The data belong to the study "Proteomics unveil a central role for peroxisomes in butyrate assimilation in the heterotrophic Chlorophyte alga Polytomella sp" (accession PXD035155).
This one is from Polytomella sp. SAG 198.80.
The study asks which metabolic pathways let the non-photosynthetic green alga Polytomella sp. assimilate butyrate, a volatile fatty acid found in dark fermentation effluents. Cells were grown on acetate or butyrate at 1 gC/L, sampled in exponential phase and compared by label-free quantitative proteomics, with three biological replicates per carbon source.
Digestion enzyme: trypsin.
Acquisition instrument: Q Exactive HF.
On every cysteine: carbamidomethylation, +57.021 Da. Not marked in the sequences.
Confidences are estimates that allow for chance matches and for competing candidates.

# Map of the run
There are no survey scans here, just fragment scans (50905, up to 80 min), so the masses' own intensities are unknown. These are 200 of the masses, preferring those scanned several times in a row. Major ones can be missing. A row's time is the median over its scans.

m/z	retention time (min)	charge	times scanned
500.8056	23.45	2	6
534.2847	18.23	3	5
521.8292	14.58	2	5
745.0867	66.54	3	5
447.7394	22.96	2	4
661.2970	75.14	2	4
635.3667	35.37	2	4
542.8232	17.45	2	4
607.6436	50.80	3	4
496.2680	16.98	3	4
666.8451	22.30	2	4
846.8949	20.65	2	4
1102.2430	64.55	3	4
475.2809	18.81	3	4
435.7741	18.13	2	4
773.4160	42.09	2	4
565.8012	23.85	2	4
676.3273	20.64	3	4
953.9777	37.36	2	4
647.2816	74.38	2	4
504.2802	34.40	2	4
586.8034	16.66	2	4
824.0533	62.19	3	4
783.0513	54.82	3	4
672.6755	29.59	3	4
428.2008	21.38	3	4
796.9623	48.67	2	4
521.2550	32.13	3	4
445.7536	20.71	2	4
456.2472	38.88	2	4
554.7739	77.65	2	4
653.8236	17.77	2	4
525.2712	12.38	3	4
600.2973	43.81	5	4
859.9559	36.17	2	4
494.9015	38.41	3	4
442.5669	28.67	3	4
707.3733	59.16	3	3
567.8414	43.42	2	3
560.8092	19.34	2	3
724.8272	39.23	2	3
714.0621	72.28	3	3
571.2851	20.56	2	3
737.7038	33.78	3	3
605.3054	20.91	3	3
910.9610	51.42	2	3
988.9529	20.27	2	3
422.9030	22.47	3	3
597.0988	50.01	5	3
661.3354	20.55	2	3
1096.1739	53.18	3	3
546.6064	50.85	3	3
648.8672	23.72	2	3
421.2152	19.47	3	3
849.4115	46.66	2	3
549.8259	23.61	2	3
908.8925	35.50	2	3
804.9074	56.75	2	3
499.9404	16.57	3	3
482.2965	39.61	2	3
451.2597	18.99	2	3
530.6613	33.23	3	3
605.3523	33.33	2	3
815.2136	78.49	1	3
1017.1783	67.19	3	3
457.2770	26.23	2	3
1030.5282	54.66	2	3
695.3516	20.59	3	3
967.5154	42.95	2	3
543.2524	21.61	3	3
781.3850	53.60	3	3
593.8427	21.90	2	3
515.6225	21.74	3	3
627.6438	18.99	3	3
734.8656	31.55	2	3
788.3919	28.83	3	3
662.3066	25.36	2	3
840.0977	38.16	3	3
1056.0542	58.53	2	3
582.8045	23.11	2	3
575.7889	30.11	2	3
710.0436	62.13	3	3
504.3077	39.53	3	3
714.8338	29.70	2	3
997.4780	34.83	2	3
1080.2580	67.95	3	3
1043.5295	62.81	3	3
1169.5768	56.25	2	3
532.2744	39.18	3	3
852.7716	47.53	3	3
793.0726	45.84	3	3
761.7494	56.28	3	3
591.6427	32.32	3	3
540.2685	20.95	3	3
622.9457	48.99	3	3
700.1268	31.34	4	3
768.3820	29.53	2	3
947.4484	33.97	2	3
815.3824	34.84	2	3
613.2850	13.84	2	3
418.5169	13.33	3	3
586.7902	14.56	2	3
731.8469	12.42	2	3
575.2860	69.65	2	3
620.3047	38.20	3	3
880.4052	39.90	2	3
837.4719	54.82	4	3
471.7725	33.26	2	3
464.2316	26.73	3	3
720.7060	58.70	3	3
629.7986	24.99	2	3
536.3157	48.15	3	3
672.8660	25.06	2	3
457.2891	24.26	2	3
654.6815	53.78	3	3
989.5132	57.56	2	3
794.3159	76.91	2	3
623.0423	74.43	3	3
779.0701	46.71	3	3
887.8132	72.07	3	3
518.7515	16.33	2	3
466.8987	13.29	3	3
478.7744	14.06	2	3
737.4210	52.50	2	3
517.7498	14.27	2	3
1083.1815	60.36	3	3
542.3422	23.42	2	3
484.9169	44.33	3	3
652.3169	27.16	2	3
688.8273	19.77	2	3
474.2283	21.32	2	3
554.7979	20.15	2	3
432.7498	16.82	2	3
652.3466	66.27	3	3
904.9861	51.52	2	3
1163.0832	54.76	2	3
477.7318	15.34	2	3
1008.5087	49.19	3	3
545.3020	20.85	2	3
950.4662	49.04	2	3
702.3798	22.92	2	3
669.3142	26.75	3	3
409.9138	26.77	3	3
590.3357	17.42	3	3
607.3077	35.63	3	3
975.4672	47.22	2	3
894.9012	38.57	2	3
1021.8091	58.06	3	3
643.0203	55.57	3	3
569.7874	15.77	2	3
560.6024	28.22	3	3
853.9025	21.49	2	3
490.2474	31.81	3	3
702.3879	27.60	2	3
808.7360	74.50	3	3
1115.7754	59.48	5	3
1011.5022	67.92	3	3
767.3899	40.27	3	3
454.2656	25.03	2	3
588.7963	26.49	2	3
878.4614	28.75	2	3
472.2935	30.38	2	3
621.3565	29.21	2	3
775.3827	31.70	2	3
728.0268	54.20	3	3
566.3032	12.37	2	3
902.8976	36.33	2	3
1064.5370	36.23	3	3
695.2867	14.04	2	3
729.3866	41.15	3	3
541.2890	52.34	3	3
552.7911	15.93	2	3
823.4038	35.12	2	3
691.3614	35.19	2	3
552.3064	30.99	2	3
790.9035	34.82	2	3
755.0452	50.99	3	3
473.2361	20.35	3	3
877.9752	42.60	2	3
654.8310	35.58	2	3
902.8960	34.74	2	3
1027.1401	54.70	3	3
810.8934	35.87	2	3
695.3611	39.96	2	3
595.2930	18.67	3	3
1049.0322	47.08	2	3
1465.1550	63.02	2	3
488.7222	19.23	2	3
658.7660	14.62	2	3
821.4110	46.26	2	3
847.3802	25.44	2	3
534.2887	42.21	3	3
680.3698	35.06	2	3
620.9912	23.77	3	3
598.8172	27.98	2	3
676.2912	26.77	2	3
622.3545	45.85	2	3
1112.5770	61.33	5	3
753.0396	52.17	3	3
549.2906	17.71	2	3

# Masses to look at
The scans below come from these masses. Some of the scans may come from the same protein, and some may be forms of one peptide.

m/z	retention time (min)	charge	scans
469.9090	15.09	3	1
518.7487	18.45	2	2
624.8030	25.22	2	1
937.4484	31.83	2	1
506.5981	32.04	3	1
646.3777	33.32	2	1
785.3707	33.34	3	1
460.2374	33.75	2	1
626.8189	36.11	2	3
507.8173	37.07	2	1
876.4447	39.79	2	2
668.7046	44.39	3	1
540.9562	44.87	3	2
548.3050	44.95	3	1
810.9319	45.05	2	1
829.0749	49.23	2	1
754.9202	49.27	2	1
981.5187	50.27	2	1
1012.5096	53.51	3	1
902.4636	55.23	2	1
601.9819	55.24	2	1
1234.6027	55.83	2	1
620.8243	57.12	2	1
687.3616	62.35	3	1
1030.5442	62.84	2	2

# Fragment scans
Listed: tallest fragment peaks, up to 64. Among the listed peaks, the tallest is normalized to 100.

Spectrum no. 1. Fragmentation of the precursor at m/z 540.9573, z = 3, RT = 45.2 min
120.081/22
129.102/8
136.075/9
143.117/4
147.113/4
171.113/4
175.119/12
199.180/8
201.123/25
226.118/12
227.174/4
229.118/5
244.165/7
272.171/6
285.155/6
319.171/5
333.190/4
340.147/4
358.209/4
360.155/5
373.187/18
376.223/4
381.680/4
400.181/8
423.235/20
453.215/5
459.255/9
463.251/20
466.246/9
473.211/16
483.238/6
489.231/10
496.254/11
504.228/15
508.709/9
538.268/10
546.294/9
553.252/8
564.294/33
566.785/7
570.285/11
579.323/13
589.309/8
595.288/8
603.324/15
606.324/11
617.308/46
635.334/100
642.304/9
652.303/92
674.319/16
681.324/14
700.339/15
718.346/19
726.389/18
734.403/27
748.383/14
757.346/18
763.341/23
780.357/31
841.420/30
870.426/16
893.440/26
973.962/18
Assigned peaks: y_1 = 147.11, y_4 = 376.22, y_5 = 463.25, y_6 = 564.29, y_7 = 635.33, y_8 = 734.40, b_2 = 229.12, b_4 = 400.18, b_6 = 570.29, y_1-H2O = 129.10, y_4-H2O = 358.21, y_6-H2O = 546.29, b_6-NH3 = 553.25, b_7-NH3 = 700.34, b_8-NH3 = 757.35, b_9-NH3 = 870.43, a_2 = 201.12, internal-LGN = 285.16, imm. F = 120.08
First choice: DLGNLGFGLVATSGTAK, 0.99
Protein: Carbamoyl phosphate synthase arginine-specific large chain, chloroplastic (PPAR00522_LOCUS9383, A0A7S0YCQ4, Polytomella parva)

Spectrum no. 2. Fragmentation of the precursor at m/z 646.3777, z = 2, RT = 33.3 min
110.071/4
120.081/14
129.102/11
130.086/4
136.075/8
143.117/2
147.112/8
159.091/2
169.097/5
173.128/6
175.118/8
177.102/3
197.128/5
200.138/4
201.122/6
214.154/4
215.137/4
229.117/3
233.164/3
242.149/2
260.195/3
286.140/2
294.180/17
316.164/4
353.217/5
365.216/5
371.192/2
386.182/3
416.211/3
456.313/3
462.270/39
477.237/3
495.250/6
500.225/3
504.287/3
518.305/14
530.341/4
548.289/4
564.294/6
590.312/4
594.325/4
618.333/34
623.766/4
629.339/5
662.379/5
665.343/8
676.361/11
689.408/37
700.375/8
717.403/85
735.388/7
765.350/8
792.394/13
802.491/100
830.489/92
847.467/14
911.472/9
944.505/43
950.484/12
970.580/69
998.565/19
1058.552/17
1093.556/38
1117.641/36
Assigned peaks: y_1 = 147.11, y_2 = 294.18, y_3 = 365.22, y_4 = 462.27, b_4 = 504.29, b_5 = 618.33, b_6 = 717.40, b_7 = 830.49, b_9 = 998.57, y_1-H2O = 129.10, y_1-NH3 = 130.09, b_6-NH3 = 700.38, a_6 = 689.41, a_7 = 802.49, a_9 = 970.58, internal-PAF = 316.16, imm. F = 120.08, imm. Y = 136.08
First choice: RYALNVIPAFK, 0.99
Protein: Carbamoyl phosphate synthase arginine-specific large chain, chloroplastic (PPAR00522_LOCUS9383, A0A7S0YCQ4, Polytomella parva)

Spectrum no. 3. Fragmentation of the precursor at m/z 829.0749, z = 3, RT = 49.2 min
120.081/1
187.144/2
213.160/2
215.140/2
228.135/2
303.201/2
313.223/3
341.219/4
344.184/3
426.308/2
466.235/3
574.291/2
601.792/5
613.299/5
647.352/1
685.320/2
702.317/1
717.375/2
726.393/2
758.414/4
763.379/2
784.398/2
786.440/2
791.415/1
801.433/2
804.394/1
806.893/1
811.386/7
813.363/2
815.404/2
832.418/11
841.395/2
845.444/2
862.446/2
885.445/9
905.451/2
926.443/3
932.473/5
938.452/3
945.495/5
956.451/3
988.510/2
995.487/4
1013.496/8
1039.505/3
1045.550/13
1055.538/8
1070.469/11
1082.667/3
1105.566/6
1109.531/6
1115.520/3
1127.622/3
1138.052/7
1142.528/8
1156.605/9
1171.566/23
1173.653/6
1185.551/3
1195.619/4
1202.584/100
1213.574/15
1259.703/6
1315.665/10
Assigned peaks: y_4 = 466.24, y_5 = 613.30, y_6 = 726.39, y_8 = 956.45, y_9 = 1070.47, b_2 = 213.16, imm. F = 120.08
First choice: IVILNQAM[+15.9949]EDGLTNDDIFSMTK selected as M+1, 0.75
Protein: Carbamoyl phosphate synthase arginine-specific large chain, chloroplastic (PPAR00522_LOCUS9383, A0A7S0YCQ4, Polytomella parva), if the peptide is right

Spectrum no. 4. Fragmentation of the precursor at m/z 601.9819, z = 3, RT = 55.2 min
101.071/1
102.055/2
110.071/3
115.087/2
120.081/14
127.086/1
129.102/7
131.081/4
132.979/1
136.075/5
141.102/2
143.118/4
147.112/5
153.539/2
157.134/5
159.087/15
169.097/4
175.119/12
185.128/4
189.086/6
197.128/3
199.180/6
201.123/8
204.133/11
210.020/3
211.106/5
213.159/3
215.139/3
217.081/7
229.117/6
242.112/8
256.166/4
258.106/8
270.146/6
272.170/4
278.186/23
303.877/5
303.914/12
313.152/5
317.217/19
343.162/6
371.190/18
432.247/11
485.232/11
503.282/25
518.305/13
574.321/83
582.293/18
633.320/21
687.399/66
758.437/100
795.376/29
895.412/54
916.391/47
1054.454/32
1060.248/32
Assigned peaks: y_1 = 147.11, y_2 = 204.13, y_3 = 317.22, y_4 = 432.25, y_5 = 503.28, y_6 = 574.32, y_7 = 687.40, y_8 = 758.44, y_1-H2O = 129.10, b_3-H2O = 242.11, b_4-H2O = 313.15, a_2 = 131.08, internal-AL-CO = 157.13, internal-AL = 185.13, internal-ST = 189.09, internal-TV = 201.12, internal-DI = 229.12, internal-ALA = 256.17, internal-AAD = 258.11, internal-IAAD = 371.19, imm. E = 102.06
First choice: SATASTVDEALAIAADIGK, 0.90
Protein: Carbamoyl phosphate synthase arginine-specific large chain, chloroplastic (PPAR00522_LOCUS9383, A0A7S0YCQ4, Polytomella parva)

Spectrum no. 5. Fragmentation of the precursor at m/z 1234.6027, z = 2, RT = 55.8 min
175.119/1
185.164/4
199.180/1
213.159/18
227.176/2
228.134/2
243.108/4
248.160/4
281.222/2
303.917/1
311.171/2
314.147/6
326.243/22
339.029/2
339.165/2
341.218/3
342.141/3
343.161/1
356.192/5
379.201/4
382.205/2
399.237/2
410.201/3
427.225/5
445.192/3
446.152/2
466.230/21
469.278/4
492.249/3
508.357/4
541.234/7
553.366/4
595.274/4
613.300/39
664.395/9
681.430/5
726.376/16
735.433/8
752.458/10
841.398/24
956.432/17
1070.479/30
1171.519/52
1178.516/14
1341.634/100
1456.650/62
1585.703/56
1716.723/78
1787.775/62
Assigned peaks: y_2 = 248.16, y_3 = 379.20, y_4 = 466.23, y_5 = 613.30, y_6 = 726.38, y_7 = 841.40, y_8 = 956.43, y_9 = 1070.48, y_10 = 1171.52, y_12 = 1341.63, y_13 = 1456.65, y_14 = 1585.70, y_15 = 1716.72, y_16 = 1787.78, b_2 = 213.16, b_3 = 326.24, b_5 = 553.37, b_6 = 681.43, b_7 = 752.46, b_6-NH3 = 664.40, b_7-NH3 = 735.43, a_2 = 185.16, internal-IL-CO = 199.18, internal-IL = 227.18, internal-LN = 228.13, internal-NQ = 243.11, internal-NQA = 314.15, internal-ILN = 341.22, internal-LNQ = 356.19, internal-LNQA = 427.23, internal-TNDD = 446.15, internal-ILNQ = 469.28
First choice: IVILNQAMEDGLTNDDIFSMTK, 0.99
Protein: Carbamoyl phosphate synthase arginine-specific large chain, chloroplastic (PPAR00522_LOCUS9383, A0A7S0YCQ4, Polytomella parva)

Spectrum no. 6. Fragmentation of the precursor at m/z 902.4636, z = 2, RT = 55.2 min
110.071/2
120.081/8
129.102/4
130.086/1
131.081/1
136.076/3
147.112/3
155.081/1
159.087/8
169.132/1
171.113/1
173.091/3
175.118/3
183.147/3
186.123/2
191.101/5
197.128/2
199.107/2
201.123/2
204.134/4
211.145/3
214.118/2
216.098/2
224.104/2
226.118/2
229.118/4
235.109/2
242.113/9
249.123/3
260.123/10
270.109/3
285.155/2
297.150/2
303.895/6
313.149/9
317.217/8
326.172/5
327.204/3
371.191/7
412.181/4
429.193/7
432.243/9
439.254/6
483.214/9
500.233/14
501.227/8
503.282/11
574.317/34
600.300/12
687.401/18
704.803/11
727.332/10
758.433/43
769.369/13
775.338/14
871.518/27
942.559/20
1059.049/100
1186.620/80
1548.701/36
The same neutral mass as scan 4, in a different charge state and at about the same time. The peaks in common include that scan's y_1, y_2, y_3, y_4, y_5, y_6, y_7 and y_8.
Assigned peaks: y_1 = 147.11, y_2 = 204.13, y_3 = 317.22, y_4 = 432.24, y_5 = 503.28, y_6 = 574.32, y_7 = 687.40, y_8 = 758.43, y_9 = 871.52, y_10 = 942.56, y_12 = 1186.62, b_3 = 260.12, y_1-H2O = 129.10, y_1-NH3 = 130.09, y_2-H2O = 186.12, b_3-H2O = 242.11, b_4-H2O = 313.15, b_6-H2O = 501.23, b_7-H2O = 600.30, a_2 = 131.08, internal-AT-H2O = 155.08, internal-IG = 171.11, internal-AT = 173.09, internal-TV = 201.12, internal-DI = 229.12, internal-AIAA = 327.20, internal-IAAD = 371.19, internal-DEAL = 429.19
First choice: SATASTVDEALAIAADIGK, 0.90
Protein: Carbamoyl phosphate synthase arginine-specific large chain, chloroplastic (PPAR00522_LOCUS9383, A0A7S0YCQ4, Polytomella parva)

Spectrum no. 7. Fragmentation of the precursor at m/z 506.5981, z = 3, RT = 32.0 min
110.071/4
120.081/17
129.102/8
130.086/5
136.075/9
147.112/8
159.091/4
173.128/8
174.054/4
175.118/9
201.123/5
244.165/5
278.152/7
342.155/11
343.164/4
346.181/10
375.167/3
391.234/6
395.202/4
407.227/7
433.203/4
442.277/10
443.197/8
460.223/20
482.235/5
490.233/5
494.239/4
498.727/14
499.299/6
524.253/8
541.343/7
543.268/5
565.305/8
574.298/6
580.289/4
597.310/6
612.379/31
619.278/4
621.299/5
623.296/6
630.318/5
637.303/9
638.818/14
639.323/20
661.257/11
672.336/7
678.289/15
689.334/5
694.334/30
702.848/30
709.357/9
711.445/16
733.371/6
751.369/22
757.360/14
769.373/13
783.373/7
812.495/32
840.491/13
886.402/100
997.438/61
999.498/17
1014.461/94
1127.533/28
Assigned peaks: y_1 = 147.11, y_2 = 278.15, y_3 = 391.23, y_5 = 637.30, y_10^2+ = 574.30, y_11^2+ = 638.82, y_12^2+ = 702.85, b_10 = 1127.53, y_1-H2O = 129.10, y_1-NH3 = 130.09, y_12-NH3^2+ = 694.33, b_7-NH3 = 751.37, y_11^2+ isotope = 639.32
First choice: IQEGRPSIMDLMK, 0.99
Protein: Carbamoyl phosphate synthase arginine-specific large chain, chloroplastic (PPAR00522_LOCUS9383, A0A7S0YCQ4, Polytomella parva)

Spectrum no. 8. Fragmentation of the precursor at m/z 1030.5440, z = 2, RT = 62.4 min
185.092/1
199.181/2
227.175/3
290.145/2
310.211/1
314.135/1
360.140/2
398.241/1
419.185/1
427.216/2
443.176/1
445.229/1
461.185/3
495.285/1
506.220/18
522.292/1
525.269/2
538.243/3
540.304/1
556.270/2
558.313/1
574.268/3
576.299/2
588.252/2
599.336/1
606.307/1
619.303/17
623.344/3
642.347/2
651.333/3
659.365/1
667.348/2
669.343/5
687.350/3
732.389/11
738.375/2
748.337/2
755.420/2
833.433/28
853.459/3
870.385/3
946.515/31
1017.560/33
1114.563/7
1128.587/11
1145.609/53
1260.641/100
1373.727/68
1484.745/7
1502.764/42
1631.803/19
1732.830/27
Assigned peaks: y_2 = 290.15, y_3 = 419.19, y_4 = 506.22, y_5 = 619.30, y_6 = 732.39, y_7 = 833.43, y_8 = 946.52, y_9 = 1017.56, y_10 = 1145.61, y_11 = 1260.64, y_12 = 1373.73, y_13 = 1502.76, y_14 = 1631.80, y_15 = 1732.83, b_2 = 227.18, b_5 = 558.31, b_6 = 687.35, b_10 = 1114.56, y_10-NH3 = 1128.59, y_13-H2O = 1484.75, b_3-H2O = 310.21, b_5-H2O = 540.30, b_6-H2O = 669.34, a_2 = 199.18, internal-TEE = 360.14, internal-LTTE = 445.23, internal-TTEE = 461.19
First choice: LLTTEEIDQALTIISERD, 0.99
Protein: Proteasome subunit alpha type (PPAR00522_LOCUS17007, A0A7S0VDM3, Polytomella parva)

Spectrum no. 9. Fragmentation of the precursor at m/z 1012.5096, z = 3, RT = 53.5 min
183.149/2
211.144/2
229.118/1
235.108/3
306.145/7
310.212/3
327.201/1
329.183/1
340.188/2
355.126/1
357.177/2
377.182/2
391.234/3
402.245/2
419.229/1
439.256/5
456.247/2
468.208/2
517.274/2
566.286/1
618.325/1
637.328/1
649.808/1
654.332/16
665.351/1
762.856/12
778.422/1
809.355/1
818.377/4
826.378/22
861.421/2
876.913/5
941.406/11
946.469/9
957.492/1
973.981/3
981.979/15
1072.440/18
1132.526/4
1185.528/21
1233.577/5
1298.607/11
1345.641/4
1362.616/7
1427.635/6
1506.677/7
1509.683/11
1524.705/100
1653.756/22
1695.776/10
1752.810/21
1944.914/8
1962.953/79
Assigned peaks: -
First choice: no confident match

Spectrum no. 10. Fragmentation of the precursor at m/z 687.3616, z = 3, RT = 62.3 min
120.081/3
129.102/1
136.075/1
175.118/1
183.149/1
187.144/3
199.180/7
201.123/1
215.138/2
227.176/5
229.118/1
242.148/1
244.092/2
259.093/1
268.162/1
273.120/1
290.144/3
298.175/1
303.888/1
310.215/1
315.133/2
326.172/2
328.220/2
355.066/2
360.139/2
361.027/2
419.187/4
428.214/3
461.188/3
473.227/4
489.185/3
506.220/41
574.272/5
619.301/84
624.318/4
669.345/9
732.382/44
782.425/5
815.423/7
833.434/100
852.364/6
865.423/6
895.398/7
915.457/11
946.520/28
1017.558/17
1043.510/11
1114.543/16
The same neutral mass as scan 8, in a different charge state and at about the same time. The peaks in common include scan 8's y_2, y_3, y_4, y_5, y_6, y_7, y_8 and y_9.
Assigned peaks: y_2 = 290.14, y_3 = 419.19, y_4 = 506.22, y_5 = 619.30, y_6 = 732.38, y_7 = 833.43, y_8 = 946.52, y_9 = 1017.56, b_2 = 227.18, b_3 = 328.22, b_8 = 915.46, b_9 = 1043.51, b_10 = 1114.54, y_2-NH3 = 273.12, y_4-NH3 = 489.19, y_7-H2O = 815.42, b_3-H2O = 310.22, b_6-H2O = 669.35, b_7-H2O = 782.43, a_2 = 199.18, internal-LT-CO = 187.14, internal-IS = 201.12, internal-LT = 215.14, internal-ID = 229.12, internal-DQ = 244.09, internal-EE = 259.09, internal-TEE = 360.14, internal-IDQA = 428.21, internal-TTEE = 461.19
First choice: LLTTEEIDQALTIISERD, 0.99
Protein: Proteasome subunit alpha type (PPAR00522_LOCUS17007, A0A7S0VDM3, Polytomella parva)

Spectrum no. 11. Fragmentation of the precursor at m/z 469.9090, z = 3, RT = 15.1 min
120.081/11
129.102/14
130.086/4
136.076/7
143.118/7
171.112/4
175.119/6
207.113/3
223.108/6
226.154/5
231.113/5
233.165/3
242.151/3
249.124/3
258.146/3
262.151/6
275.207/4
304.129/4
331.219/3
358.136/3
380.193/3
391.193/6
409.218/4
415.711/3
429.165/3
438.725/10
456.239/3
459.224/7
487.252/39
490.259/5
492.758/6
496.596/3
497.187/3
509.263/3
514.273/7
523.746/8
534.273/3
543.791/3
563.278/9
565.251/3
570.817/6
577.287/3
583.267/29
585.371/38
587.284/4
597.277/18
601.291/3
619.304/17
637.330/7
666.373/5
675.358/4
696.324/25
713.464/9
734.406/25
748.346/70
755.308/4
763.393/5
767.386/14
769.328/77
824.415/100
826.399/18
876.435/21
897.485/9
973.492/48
Assigned peaks: y_1 = 175.12, y_2 = 262.15, y_3 = 391.19, y_4 = 490.26, y_5 = 619.30, y_6 = 748.35, y_7 = 876.44, y_7^2+ = 438.73, y_8 = 973.49, y_8^2+ = 487.25, y_9^2+ = 543.79, b_9^2+ = 509.26, y_5-H2O = 601.29, b_3-H2O = 304.13, b_5-H2O = 514.27, imm. F = 120.08
First choice: SSFLPKEEVESR, 0.99
Protein: Acyl carrier protein (PPAR00522_LOCUS7841, A0A7S0UWZ2, Polytomella parva)

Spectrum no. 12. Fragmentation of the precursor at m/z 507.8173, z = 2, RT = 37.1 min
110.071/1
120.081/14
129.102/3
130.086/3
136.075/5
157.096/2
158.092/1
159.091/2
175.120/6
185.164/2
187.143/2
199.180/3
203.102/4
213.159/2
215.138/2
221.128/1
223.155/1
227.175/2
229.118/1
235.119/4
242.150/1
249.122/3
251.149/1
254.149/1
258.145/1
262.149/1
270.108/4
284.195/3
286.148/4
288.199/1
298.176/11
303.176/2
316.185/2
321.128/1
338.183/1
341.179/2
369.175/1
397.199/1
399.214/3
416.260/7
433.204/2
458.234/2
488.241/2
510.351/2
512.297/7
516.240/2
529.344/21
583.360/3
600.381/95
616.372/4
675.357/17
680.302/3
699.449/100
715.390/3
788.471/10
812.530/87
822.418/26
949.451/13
Assigned peaks: y_1 = 175.12, y_2 = 303.18, y_3 = 416.26, y_4 = 529.34, y_5 = 600.38, y_6 = 699.45, y_7 = 812.53, b_2 = 203.10, b_3 = 316.19, y_1-NH3 = 158.09, y_2-NH3 = 286.15, y_5-NH3 = 583.36, b_3-H2O = 298.18, internal-LV-CO = 185.16, internal-TL-CO = 187.14, internal-LL-CO = 199.18, internal-LV = 213.16, internal-TL = 215.14, internal-LL = 227.18, internal-LQ = 242.15, internal-LVA = 284.20
First choice: TTLVALLQR, 0.99
Protein: ABC transmembrane type-1 domain-containing protein (PPAR00522_LOCUS7135, A0A7S0YDM0, Polytomella parva)

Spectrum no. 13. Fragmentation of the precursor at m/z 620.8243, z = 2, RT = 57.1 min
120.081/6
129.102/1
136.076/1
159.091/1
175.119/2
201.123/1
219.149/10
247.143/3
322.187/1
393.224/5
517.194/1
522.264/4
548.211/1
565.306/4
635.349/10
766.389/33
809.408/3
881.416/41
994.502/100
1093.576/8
Assigned peaks: y_1 = 175.12, y_2 = 322.19, y_3 = 393.22, y_4 = 522.26, y_5 = 635.35, y_6 = 766.39, y_7 = 881.42, y_8 = 994.50, y_9 = 1093.58, b_2 = 247.14, a_2 = 219.15, imm. F = 120.08
First choice: FVLDMIEAFR, 0.99
Protein: protein-serine/threonine phosphatase (PPAR00522_LOCUS8211, A0A7S0V1I2, Polytomella parva)

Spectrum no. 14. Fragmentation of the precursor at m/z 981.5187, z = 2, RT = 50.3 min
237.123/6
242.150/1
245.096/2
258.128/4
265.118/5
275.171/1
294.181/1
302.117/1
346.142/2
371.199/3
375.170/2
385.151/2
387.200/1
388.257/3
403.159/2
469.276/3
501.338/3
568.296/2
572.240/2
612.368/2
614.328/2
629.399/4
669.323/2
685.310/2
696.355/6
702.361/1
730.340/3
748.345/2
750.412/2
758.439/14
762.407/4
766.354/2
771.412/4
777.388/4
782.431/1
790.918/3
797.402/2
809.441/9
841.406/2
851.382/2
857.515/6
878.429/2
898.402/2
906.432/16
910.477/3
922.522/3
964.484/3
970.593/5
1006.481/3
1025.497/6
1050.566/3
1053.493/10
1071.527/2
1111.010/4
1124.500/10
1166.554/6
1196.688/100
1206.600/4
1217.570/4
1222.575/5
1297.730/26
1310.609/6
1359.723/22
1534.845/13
Assigned peaks: y_2 = 275.17, y_3 = 388.26, y_4 = 501.34, y_5 = 629.40, y_6 = 758.44, y_7 = 857.52, y_8 = 970.59, y_10 = 1196.69, y_11 = 1297.73, y_13^2+ = 771.41, b_2 = 265.12, b_7 = 766.35, y_5-NH3 = 612.37, y_13-H2O^2+ = 762.41, y_14-CH4SO = 1534.85, y_14-H2O^2+ = 790.92, a_2 = 237.12, internal-QI = 242.15, internal-PM[+15.9949] = 245.10, internal-GPM[+15.9949] = 302.12, internal-PM[+15.9949]T = 346.14, internal-PELVE = 568.30, internal-PM[+15.9949]TPE = 572.24, internal-PELVEQ = 696.36
First choice: TYVGPM[+15.9949]TPELVEQILQK, 0.99
Protein: Carbamoyl phosphate synthase arginine-specific large chain, chloroplastic (PPAR00522_LOCUS9383, A0A7S0YCQ4, Polytomella parva)

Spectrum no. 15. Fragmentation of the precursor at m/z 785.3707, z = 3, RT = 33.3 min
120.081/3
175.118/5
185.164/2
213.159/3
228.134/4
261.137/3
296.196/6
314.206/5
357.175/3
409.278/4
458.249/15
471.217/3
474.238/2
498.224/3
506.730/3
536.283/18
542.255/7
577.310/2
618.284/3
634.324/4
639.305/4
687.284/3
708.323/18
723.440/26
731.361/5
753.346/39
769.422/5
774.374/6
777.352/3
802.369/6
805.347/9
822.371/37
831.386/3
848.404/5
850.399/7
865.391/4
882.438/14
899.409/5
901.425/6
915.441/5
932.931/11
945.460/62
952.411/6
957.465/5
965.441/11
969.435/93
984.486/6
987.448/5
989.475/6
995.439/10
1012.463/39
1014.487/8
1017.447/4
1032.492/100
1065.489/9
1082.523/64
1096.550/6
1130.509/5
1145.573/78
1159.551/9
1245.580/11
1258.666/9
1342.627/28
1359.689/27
Assigned peaks: y_1 = 175.12, y_4 = 536.28, y_6 = 708.32, y_7 = 822.37, y_8 = 969.44, y_9 = 1082.52, y_10 = 1245.58, y_11 = 1342.63, y_14^2+ = 850.40, b_2 = 228.13, b_3 = 357.18, b_4 = 471.22, b_9 = 1012.46, b_9^2+ = 506.73, y_7-NH3 = 805.35, y_8-NH3 = 952.41, y_9-NH3 = 1065.49, y_13-H2O^2+ = 777.35, b_9-NH3 = 995.44, b_9-NH3^2+ = 498.22, internal-PSKDN = 542.26, internal-PSKDNP = 639.31, imm. F = 120.08
First choice: LNENPSKDNPYLFNGDFVDR, 0.99
Protein: protein-serine/threonine phosphatase (PPAR00522_LOCUS8211, A0A7S0V1I2, Polytomella parva)

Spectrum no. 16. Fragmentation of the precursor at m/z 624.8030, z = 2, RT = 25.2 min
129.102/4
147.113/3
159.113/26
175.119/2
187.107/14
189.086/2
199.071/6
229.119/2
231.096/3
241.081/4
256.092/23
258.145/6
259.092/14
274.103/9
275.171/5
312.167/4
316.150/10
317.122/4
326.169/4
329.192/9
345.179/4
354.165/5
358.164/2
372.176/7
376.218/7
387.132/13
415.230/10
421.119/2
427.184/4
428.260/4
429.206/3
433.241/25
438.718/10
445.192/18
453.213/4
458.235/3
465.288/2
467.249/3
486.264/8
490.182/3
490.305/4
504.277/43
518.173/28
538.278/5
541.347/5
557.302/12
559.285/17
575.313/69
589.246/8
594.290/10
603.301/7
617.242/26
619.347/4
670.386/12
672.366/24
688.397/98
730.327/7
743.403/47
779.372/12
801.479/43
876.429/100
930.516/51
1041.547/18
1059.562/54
Assigned peaks: y_1 = 147.11, y_4 = 490.31, y_5 = 619.35, y_6 = 779.37, y_7 = 876.43, y_7^2+ = 438.72, b_3 = 274.10, y_1-H2O = 129.10, b_2-H2O = 199.07, b_3-H2O = 256.09, a_2 = 189.09
First choice: DTGVPCEMVLK, 0.99
Protein: Carbamoyl phosphate synthase arginine-specific large chain, chloroplastic (PPAR00522_LOCUS9383, A0A7S0YCQ4, Polytomella parva)

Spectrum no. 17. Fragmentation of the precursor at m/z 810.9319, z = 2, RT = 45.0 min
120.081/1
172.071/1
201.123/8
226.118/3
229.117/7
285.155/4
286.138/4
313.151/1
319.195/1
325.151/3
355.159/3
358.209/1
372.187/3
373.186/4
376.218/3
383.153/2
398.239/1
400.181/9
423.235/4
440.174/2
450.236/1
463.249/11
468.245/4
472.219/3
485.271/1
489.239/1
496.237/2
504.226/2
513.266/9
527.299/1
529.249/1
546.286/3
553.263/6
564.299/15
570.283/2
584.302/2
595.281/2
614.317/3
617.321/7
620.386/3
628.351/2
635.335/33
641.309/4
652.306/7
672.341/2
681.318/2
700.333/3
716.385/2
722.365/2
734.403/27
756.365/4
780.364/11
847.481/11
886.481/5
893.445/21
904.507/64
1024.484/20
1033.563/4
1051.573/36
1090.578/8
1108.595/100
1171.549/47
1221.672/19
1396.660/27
The same neutral mass as scan 1, in a different charge state and at about the same time. The peaks in common include that scan's b_2, b_4, b_6, y_4, y_5, y_6, y_7 and y_8.
Assigned peaks: y_3 = 319.20, y_4 = 376.22, y_5 = 463.25, y_6 = 564.30, y_7 = 635.34, y_8 = 734.40, y_9 = 847.48, y_10 = 904.51, y_11 = 1051.57, y_12 = 1108.60, y_13 = 1221.67, b_2 = 229.12, b_3 = 286.14, b_4 = 400.18, b_5 = 513.27, b_6 = 570.28, y_4-H2O = 358.21, y_6-H2O = 546.29, y_7-H2O = 617.32, y_8-H2O = 716.39, y_11-H2O = 1033.56, y_12-H2O = 1090.58, b_4-NH3 = 383.15, b_5-NH3 = 496.24, b_6-NH3 = 553.26, b_7-NH3 = 700.33, b_8-H2O = 756.37, a_2 = 201.12, a_4 = 372.19, a_5 = 485.27, internal-GN = 172.07, internal-LGN = 285.16, internal-LGNL = 398.24, imm. F = 120.08
First choice: DLGNLGFGLVATSGTAK, 0.99
Protein: Carbamoyl phosphate synthase arginine-specific large chain, chloroplastic (PPAR00522_LOCUS9383, A0A7S0YCQ4, Polytomella parva)

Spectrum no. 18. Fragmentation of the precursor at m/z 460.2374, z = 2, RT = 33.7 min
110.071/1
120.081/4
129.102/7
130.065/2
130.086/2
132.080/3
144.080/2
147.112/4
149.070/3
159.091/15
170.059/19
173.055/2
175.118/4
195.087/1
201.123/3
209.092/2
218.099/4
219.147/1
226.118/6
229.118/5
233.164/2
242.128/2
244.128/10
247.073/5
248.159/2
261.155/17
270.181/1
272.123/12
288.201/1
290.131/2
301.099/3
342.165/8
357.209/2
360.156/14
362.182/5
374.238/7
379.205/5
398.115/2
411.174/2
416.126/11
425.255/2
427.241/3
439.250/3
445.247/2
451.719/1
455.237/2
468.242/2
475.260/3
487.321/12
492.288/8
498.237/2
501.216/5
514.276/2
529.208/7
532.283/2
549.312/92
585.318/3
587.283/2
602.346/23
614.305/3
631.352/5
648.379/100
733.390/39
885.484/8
Assigned peaks: y_1 = 147.11, y_2 = 261.16, y_3 = 374.24, y_4 = 487.32, y_5 = 602.35, y_6 = 733.39, y_1-H2O = 129.10, y_1-NH3 = 130.09, y_2-NH3 = 244.13, y_3-NH3 = 357.21, y_5-NH3 = 585.32, a_2 = 290.13, parent-NH3^2+ = 451.72, internal-MDL = 360.16, imm. W = 159.09
First choice: WMDLLNK, 0.99
Protein: Carbamoyl phosphate synthase arginine-specific large chain, chloroplastic (PPAR00522_LOCUS9383, A0A7S0YCQ4, Polytomella parva)

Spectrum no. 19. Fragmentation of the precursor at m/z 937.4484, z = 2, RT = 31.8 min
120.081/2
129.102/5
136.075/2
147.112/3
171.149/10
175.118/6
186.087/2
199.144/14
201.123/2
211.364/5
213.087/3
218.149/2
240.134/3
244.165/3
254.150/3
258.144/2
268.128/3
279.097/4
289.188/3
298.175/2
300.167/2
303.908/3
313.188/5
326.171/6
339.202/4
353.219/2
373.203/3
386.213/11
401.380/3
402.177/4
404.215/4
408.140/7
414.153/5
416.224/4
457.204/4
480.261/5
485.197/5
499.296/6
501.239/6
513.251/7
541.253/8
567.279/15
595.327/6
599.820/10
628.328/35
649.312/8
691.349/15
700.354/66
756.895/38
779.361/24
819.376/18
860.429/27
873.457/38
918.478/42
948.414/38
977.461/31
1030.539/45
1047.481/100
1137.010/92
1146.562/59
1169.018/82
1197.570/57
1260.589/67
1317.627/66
Assigned peaks: y_1 = 175.12, y_7 = 819.38, y_8 = 948.41, y_9 = 1047.48, y_10 = 1146.56, y_11 = 1260.59, b_2 = 186.09, internal-NVV = 313.19, internal-PDI = 326.17
First choice: NAPDITNVVEACNLEGR selected as M+2, 0.70
Protein: Uncharacterized protein (PPAR00522_LOCUS20235, A0A7S0VQ69, Polytomella parva), if the peptide is right

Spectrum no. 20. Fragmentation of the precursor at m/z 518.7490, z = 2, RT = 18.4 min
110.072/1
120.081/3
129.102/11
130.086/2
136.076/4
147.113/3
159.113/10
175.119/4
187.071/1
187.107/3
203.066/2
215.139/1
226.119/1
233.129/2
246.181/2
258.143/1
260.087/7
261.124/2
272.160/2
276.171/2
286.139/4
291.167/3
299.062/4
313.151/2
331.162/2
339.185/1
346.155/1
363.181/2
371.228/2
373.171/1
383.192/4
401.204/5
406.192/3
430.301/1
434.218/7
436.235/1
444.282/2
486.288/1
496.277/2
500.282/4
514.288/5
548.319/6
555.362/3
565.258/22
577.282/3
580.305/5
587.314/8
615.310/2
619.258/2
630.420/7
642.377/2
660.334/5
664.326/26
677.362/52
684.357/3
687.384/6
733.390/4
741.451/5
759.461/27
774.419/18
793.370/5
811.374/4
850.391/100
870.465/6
Assigned peaks: y_1 = 175.12, y_3 = 363.18, y_4 = 434.22, y_5 = 565.26, y_6 = 664.33, y_7 = 793.37, y_8 = 850.39, b_2 = 187.11, b_4 = 373.17, y_3-NH3 = 346.16, b_3-H2O = 226.12, a_2 = 159.11, internal-GE = 187.07, internal-VGE = 286.14
First choice: SVGEVMAMGR, 0.99
Protein: Carbamoyl phosphate synthase arginine-specific large chain, chloroplastic (PPAR00522_LOCUS9383, A0A7S0YCQ4, Polytomella parva)

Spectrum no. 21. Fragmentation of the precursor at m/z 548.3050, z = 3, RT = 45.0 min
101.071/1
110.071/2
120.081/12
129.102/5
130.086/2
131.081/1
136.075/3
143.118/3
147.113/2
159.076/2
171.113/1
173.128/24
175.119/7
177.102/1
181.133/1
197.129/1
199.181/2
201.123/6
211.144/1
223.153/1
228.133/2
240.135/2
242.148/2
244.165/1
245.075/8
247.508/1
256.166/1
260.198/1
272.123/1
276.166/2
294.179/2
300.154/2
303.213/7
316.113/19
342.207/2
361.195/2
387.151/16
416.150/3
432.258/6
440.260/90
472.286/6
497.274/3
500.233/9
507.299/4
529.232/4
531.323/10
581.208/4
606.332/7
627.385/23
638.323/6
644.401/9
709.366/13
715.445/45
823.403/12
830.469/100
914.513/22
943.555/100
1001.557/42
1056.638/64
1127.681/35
Assigned peaks: y_1 = 175.12, y_2 = 303.21, y_3 = 432.26, y_4 = 531.32, y_5 = 644.40, y_6 = 715.45, y_7 = 830.47, y_8 = 943.56, y_8^2+ = 472.29, y_9 = 1056.64, y_10 = 1127.68, b_2 = 201.12, y_5-NH3 = 627.39, a_2 = 173.13, internal-DE = 245.08, internal-AAL = 256.17, internal-EAA = 272.12, internal-IDA = 300.15, internal-DEA = 316.11, internal-DEAA = 387.15
First choice: TVDEAALIDALVEKR, 0.99
Protein: D-isomer specific 2-hydroxyacid dehydrogenase NAD-binding domain-containing protein (PPAR00522_LOCUS17752, A0A7S0YLA2, Polytomella parva)

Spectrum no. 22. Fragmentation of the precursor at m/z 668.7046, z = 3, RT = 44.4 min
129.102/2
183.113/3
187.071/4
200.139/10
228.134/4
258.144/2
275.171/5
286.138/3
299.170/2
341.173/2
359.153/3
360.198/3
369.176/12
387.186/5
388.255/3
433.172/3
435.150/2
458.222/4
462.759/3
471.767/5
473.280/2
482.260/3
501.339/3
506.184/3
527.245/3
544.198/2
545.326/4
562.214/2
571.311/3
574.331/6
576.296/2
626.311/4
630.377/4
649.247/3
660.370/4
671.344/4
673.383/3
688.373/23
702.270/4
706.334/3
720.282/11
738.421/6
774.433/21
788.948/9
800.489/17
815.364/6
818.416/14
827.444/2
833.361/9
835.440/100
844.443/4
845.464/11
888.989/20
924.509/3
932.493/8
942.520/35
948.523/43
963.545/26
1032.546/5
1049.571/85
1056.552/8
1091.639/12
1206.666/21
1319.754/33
Assigned peaks: y_3 = 275.17, y_4 = 388.26, y_5 = 501.34, y_6 = 630.38, y_8 = 800.49, y_9 = 963.55, y_10 = 1091.64, y_11 = 1206.67, y_12 = 1319.75, y_14^2+ = 738.42, y_15^2+ = 788.95, y_17^2+ = 888.99, b_2 = 228.13, b_3 = 299.17, y_1-H2O = 129.10, y_3-NH3 = 258.14, a_2 = 200.14, internal-AETG = 359.15, internal-ETGV = 387.19
First choice: NLAETGVLDKYGIELIGAK, 0.99
Protein: Carbamoyl phosphate synthase arginine-specific large chain, chloroplastic (PPAR00522_LOCUS9383, A0A7S0YCQ4, Polytomella parva)

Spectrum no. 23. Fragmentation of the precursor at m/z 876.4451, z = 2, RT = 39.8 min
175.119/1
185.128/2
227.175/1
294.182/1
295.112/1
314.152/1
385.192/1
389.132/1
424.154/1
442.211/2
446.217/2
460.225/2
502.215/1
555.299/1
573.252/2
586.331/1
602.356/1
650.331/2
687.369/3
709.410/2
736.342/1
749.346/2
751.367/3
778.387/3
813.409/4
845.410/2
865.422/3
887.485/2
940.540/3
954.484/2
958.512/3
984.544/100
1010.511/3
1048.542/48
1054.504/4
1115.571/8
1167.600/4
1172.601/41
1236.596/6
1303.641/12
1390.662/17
Assigned peaks: y_1 = 175.12, y_6 = 650.33, y_7 = 751.37, y_10 = 1048.54, y_12 = 1236.60, b_2 = 185.13, y_6-CH4SO = 586.33, y_10-CH4SO = 984.54, y_12-CH4SO = 1172.60, y_13-CH4SO = 1303.64, b_6-H2O = 555.30
First choice: LALSMGMPTVTTVAGM[+15.9949]R, 0.90
Protein: Carbamoyl phosphate synthase arginine-specific large chain, chloroplastic (PPAR00522_LOCUS9383, A0A7S0YCQ4, Polytomella parva)

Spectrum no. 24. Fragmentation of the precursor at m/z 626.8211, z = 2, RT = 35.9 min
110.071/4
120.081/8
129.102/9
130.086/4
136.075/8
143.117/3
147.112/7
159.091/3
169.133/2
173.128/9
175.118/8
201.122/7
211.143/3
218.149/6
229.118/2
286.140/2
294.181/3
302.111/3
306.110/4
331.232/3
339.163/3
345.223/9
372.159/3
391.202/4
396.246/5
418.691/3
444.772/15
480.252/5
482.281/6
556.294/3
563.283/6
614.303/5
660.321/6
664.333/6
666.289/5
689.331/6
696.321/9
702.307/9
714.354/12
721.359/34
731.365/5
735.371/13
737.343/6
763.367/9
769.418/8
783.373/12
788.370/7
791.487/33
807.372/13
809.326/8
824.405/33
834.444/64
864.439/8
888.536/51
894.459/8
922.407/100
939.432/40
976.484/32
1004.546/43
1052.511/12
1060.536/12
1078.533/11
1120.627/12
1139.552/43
Assigned peaks: y_1 = 175.12, y_3 = 345.22, y_6 = 664.33, y_7 = 721.36, y_8 = 834.44, y_10 = 1004.55, b_3 = 306.11, internal-GDI = 286.14, imm. F = 120.08
First choice: TM[+15.9949]GIIGFGDIGR, 0.99
Protein: D-isomer specific 2-hydroxyacid dehydrogenase NAD-binding domain-containing protein (PPAR00522_LOCUS17752, A0A7S0YLA2, Polytomella parva)

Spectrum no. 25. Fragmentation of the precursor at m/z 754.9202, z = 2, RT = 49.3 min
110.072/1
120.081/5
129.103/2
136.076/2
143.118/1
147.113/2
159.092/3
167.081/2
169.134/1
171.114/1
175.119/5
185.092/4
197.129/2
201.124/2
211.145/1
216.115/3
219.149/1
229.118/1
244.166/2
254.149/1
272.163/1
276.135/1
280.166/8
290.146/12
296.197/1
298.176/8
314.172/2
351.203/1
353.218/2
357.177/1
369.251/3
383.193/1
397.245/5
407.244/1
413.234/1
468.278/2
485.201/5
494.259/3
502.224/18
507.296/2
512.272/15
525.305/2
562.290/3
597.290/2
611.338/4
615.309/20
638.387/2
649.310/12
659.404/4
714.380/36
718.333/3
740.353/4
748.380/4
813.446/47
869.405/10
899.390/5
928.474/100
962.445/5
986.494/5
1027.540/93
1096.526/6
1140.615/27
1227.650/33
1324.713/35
Assigned peaks: y_1 = 175.12, y_2 = 290.15, y_4 = 502.22, y_5 = 615.31, y_6 = 714.38, y_7 = 813.45, y_8 = 928.47, y_9 = 1027.54, y_10 = 1140.62, y_11 = 1227.65, y_12 = 1324.71, y_4-NH3 = 485.20, b_4-H2O = 351.20, internal-PS-H2O = 167.08, internal-PS = 185.09, internal-SL = 201.12, internal-LP = 211.15, internal-LPS-H2O = 280.17, internal-LPS = 298.18, internal-VDV = 314.17, internal-PSLV = 397.25, internal-PSLVD = 512.27, internal-PSLVDV = 611.34
First choice: ALPSLVDVVIPDDR, 0.99
Protein: protein-serine/threonine phosphatase (PPAR00522_LOCUS8211, A0A7S0V1I2, Polytomella parva)

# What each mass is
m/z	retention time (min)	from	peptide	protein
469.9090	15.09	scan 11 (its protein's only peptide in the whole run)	SSFLPKEEVESR	Acyl carrier protein (A0A7S0UWZ2) (rests on one peptide)
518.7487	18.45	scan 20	SVGEVMAMGR	Carbamoyl phosphate synthase arginine-specific large chain, chloroplastic (A0A7S0YCQ4)
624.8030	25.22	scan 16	DTGVPCEMVLK	Carbamoyl phosphate synthase arginine-specific large chain, chloroplastic (A0A7S0YCQ4)
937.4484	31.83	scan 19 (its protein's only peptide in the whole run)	NAPDITNVVEACNLEGR selected as M+2 (uncertain)	Uncharacterized protein (A0A7S0VQ69), if the peptide is right (rests on one peptide)
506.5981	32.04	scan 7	IQEGRPSIMDLMK	Carbamoyl phosphate synthase arginine-specific large chain, chloroplastic (A0A7S0YCQ4)
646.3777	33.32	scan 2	RYALNVIPAFK	Carbamoyl phosphate synthase arginine-specific large chain, chloroplastic (A0A7S0YCQ4)
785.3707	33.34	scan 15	LNENPSKDNPYLFNGDFVDR	protein-serine/threonine phosphatase (A0A7S0V1I2)
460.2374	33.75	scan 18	WMDLLNK	Carbamoyl phosphate synthase arginine-specific large chain, chloroplastic (A0A7S0YCQ4)
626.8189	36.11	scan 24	TM[+15.9949]GIIGFGDIGR	D-isomer specific 2-hydroxyacid dehydrogenase NAD-binding domain-containing protein (A0A7S0YLA2)
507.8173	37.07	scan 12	TTLVALLQR	ABC transmembrane type-1 domain-containing protein (A0A7S0YDM0)
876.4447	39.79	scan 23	LALSMGMPTVTTVAGM[+15.9949]R	Carbamoyl phosphate synthase arginine-specific large chain, chloroplastic (A0A7S0YCQ4)
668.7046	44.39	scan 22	NLAETGVLDKYGIELIGAK	Carbamoyl phosphate synthase arginine-specific large chain, chloroplastic (A0A7S0YCQ4)
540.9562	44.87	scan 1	DLGNLGFGLVATSGTAK	Carbamoyl phosphate synthase arginine-specific large chain, chloroplastic (A0A7S0YCQ4)
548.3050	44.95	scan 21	TVDEAALIDALVEKR	D-isomer specific 2-hydroxyacid dehydrogenase NAD-binding domain-containing protein (A0A7S0YLA2)
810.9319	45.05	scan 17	DLGNLGFGLVATSGTAK	Carbamoyl phosphate synthase arginine-specific large chain, chloroplastic (A0A7S0YCQ4)
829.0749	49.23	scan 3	IVILNQAM[+15.9949]EDGLTNDDIFSMTK selected as M+1 (uncertain)	Carbamoyl phosphate synthase arginine-specific large chain, chloroplastic (A0A7S0YCQ4), if the peptide is right
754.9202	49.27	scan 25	ALPSLVDVVIPDDR	protein-serine/threonine phosphatase (A0A7S0V1I2)
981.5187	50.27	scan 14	TYVGPM[+15.9949]TPELVEQILQK	Carbamoyl phosphate synthase arginine-specific large chain, chloroplastic (A0A7S0YCQ4)
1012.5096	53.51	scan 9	unlabelled	-
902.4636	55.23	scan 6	SATASTVDEALAIAADIGK	Carbamoyl phosphate synthase arginine-specific large chain, chloroplastic (A0A7S0YCQ4)
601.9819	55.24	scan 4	SATASTVDEALAIAADIGK	Carbamoyl phosphate synthase arginine-specific large chain, chloroplastic (A0A7S0YCQ4)
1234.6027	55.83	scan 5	IVILNQAMEDGLTNDDIFSMTK	Carbamoyl phosphate synthase arginine-specific large chain, chloroplastic (A0A7S0YCQ4)
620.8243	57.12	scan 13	FVLDMIEAFR	protein-serine/threonine phosphatase (A0A7S0V1I2)
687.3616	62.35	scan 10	LLTTEEIDQALTIISERD	Proteasome subunit alpha type (A0A7S0VDM3)
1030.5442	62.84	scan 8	LLTTEEIDQALTIISERD	Proteasome subunit alpha type (A0A7S0VDM3)

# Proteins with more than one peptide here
- Scans 1, 2, 4, 5, 6, 7, 14, 16, 17, 18, 20, 22 and 23: 11 peptides of Carbamoyl phosphate synthase arginine-specific large chain, chloroplastic (PPAR00522_LOCUS9383, A0A7S0YCQ4, Polytomella parva). These scans cover residues 22-38, 59-77, 104-122, 338-347, 393-414, 474-484, 647-653, 933-949, 953-976 and 1003-1019 of its 1055 residues. Scan 3 may belong here too.
- Scans 13, 15 and 25: 3 peptides of protein-serine/threonine phosphatase (PPAR00522_LOCUS8211, A0A7S0V1I2, Polytomella parva). These scans cover residues 229-238, 261-274 and 295-314 of its 536 residues.
- Scans 21 and 24: 2 peptides of D-isomer specific 2-hydroxyacid dehydrogenase NAD-binding domain-containing protein (PPAR00522_LOCUS17752, A0A7S0YLA2, Polytomella parva). These scans cover residues 155-166 and 253-267 of its 337 residues.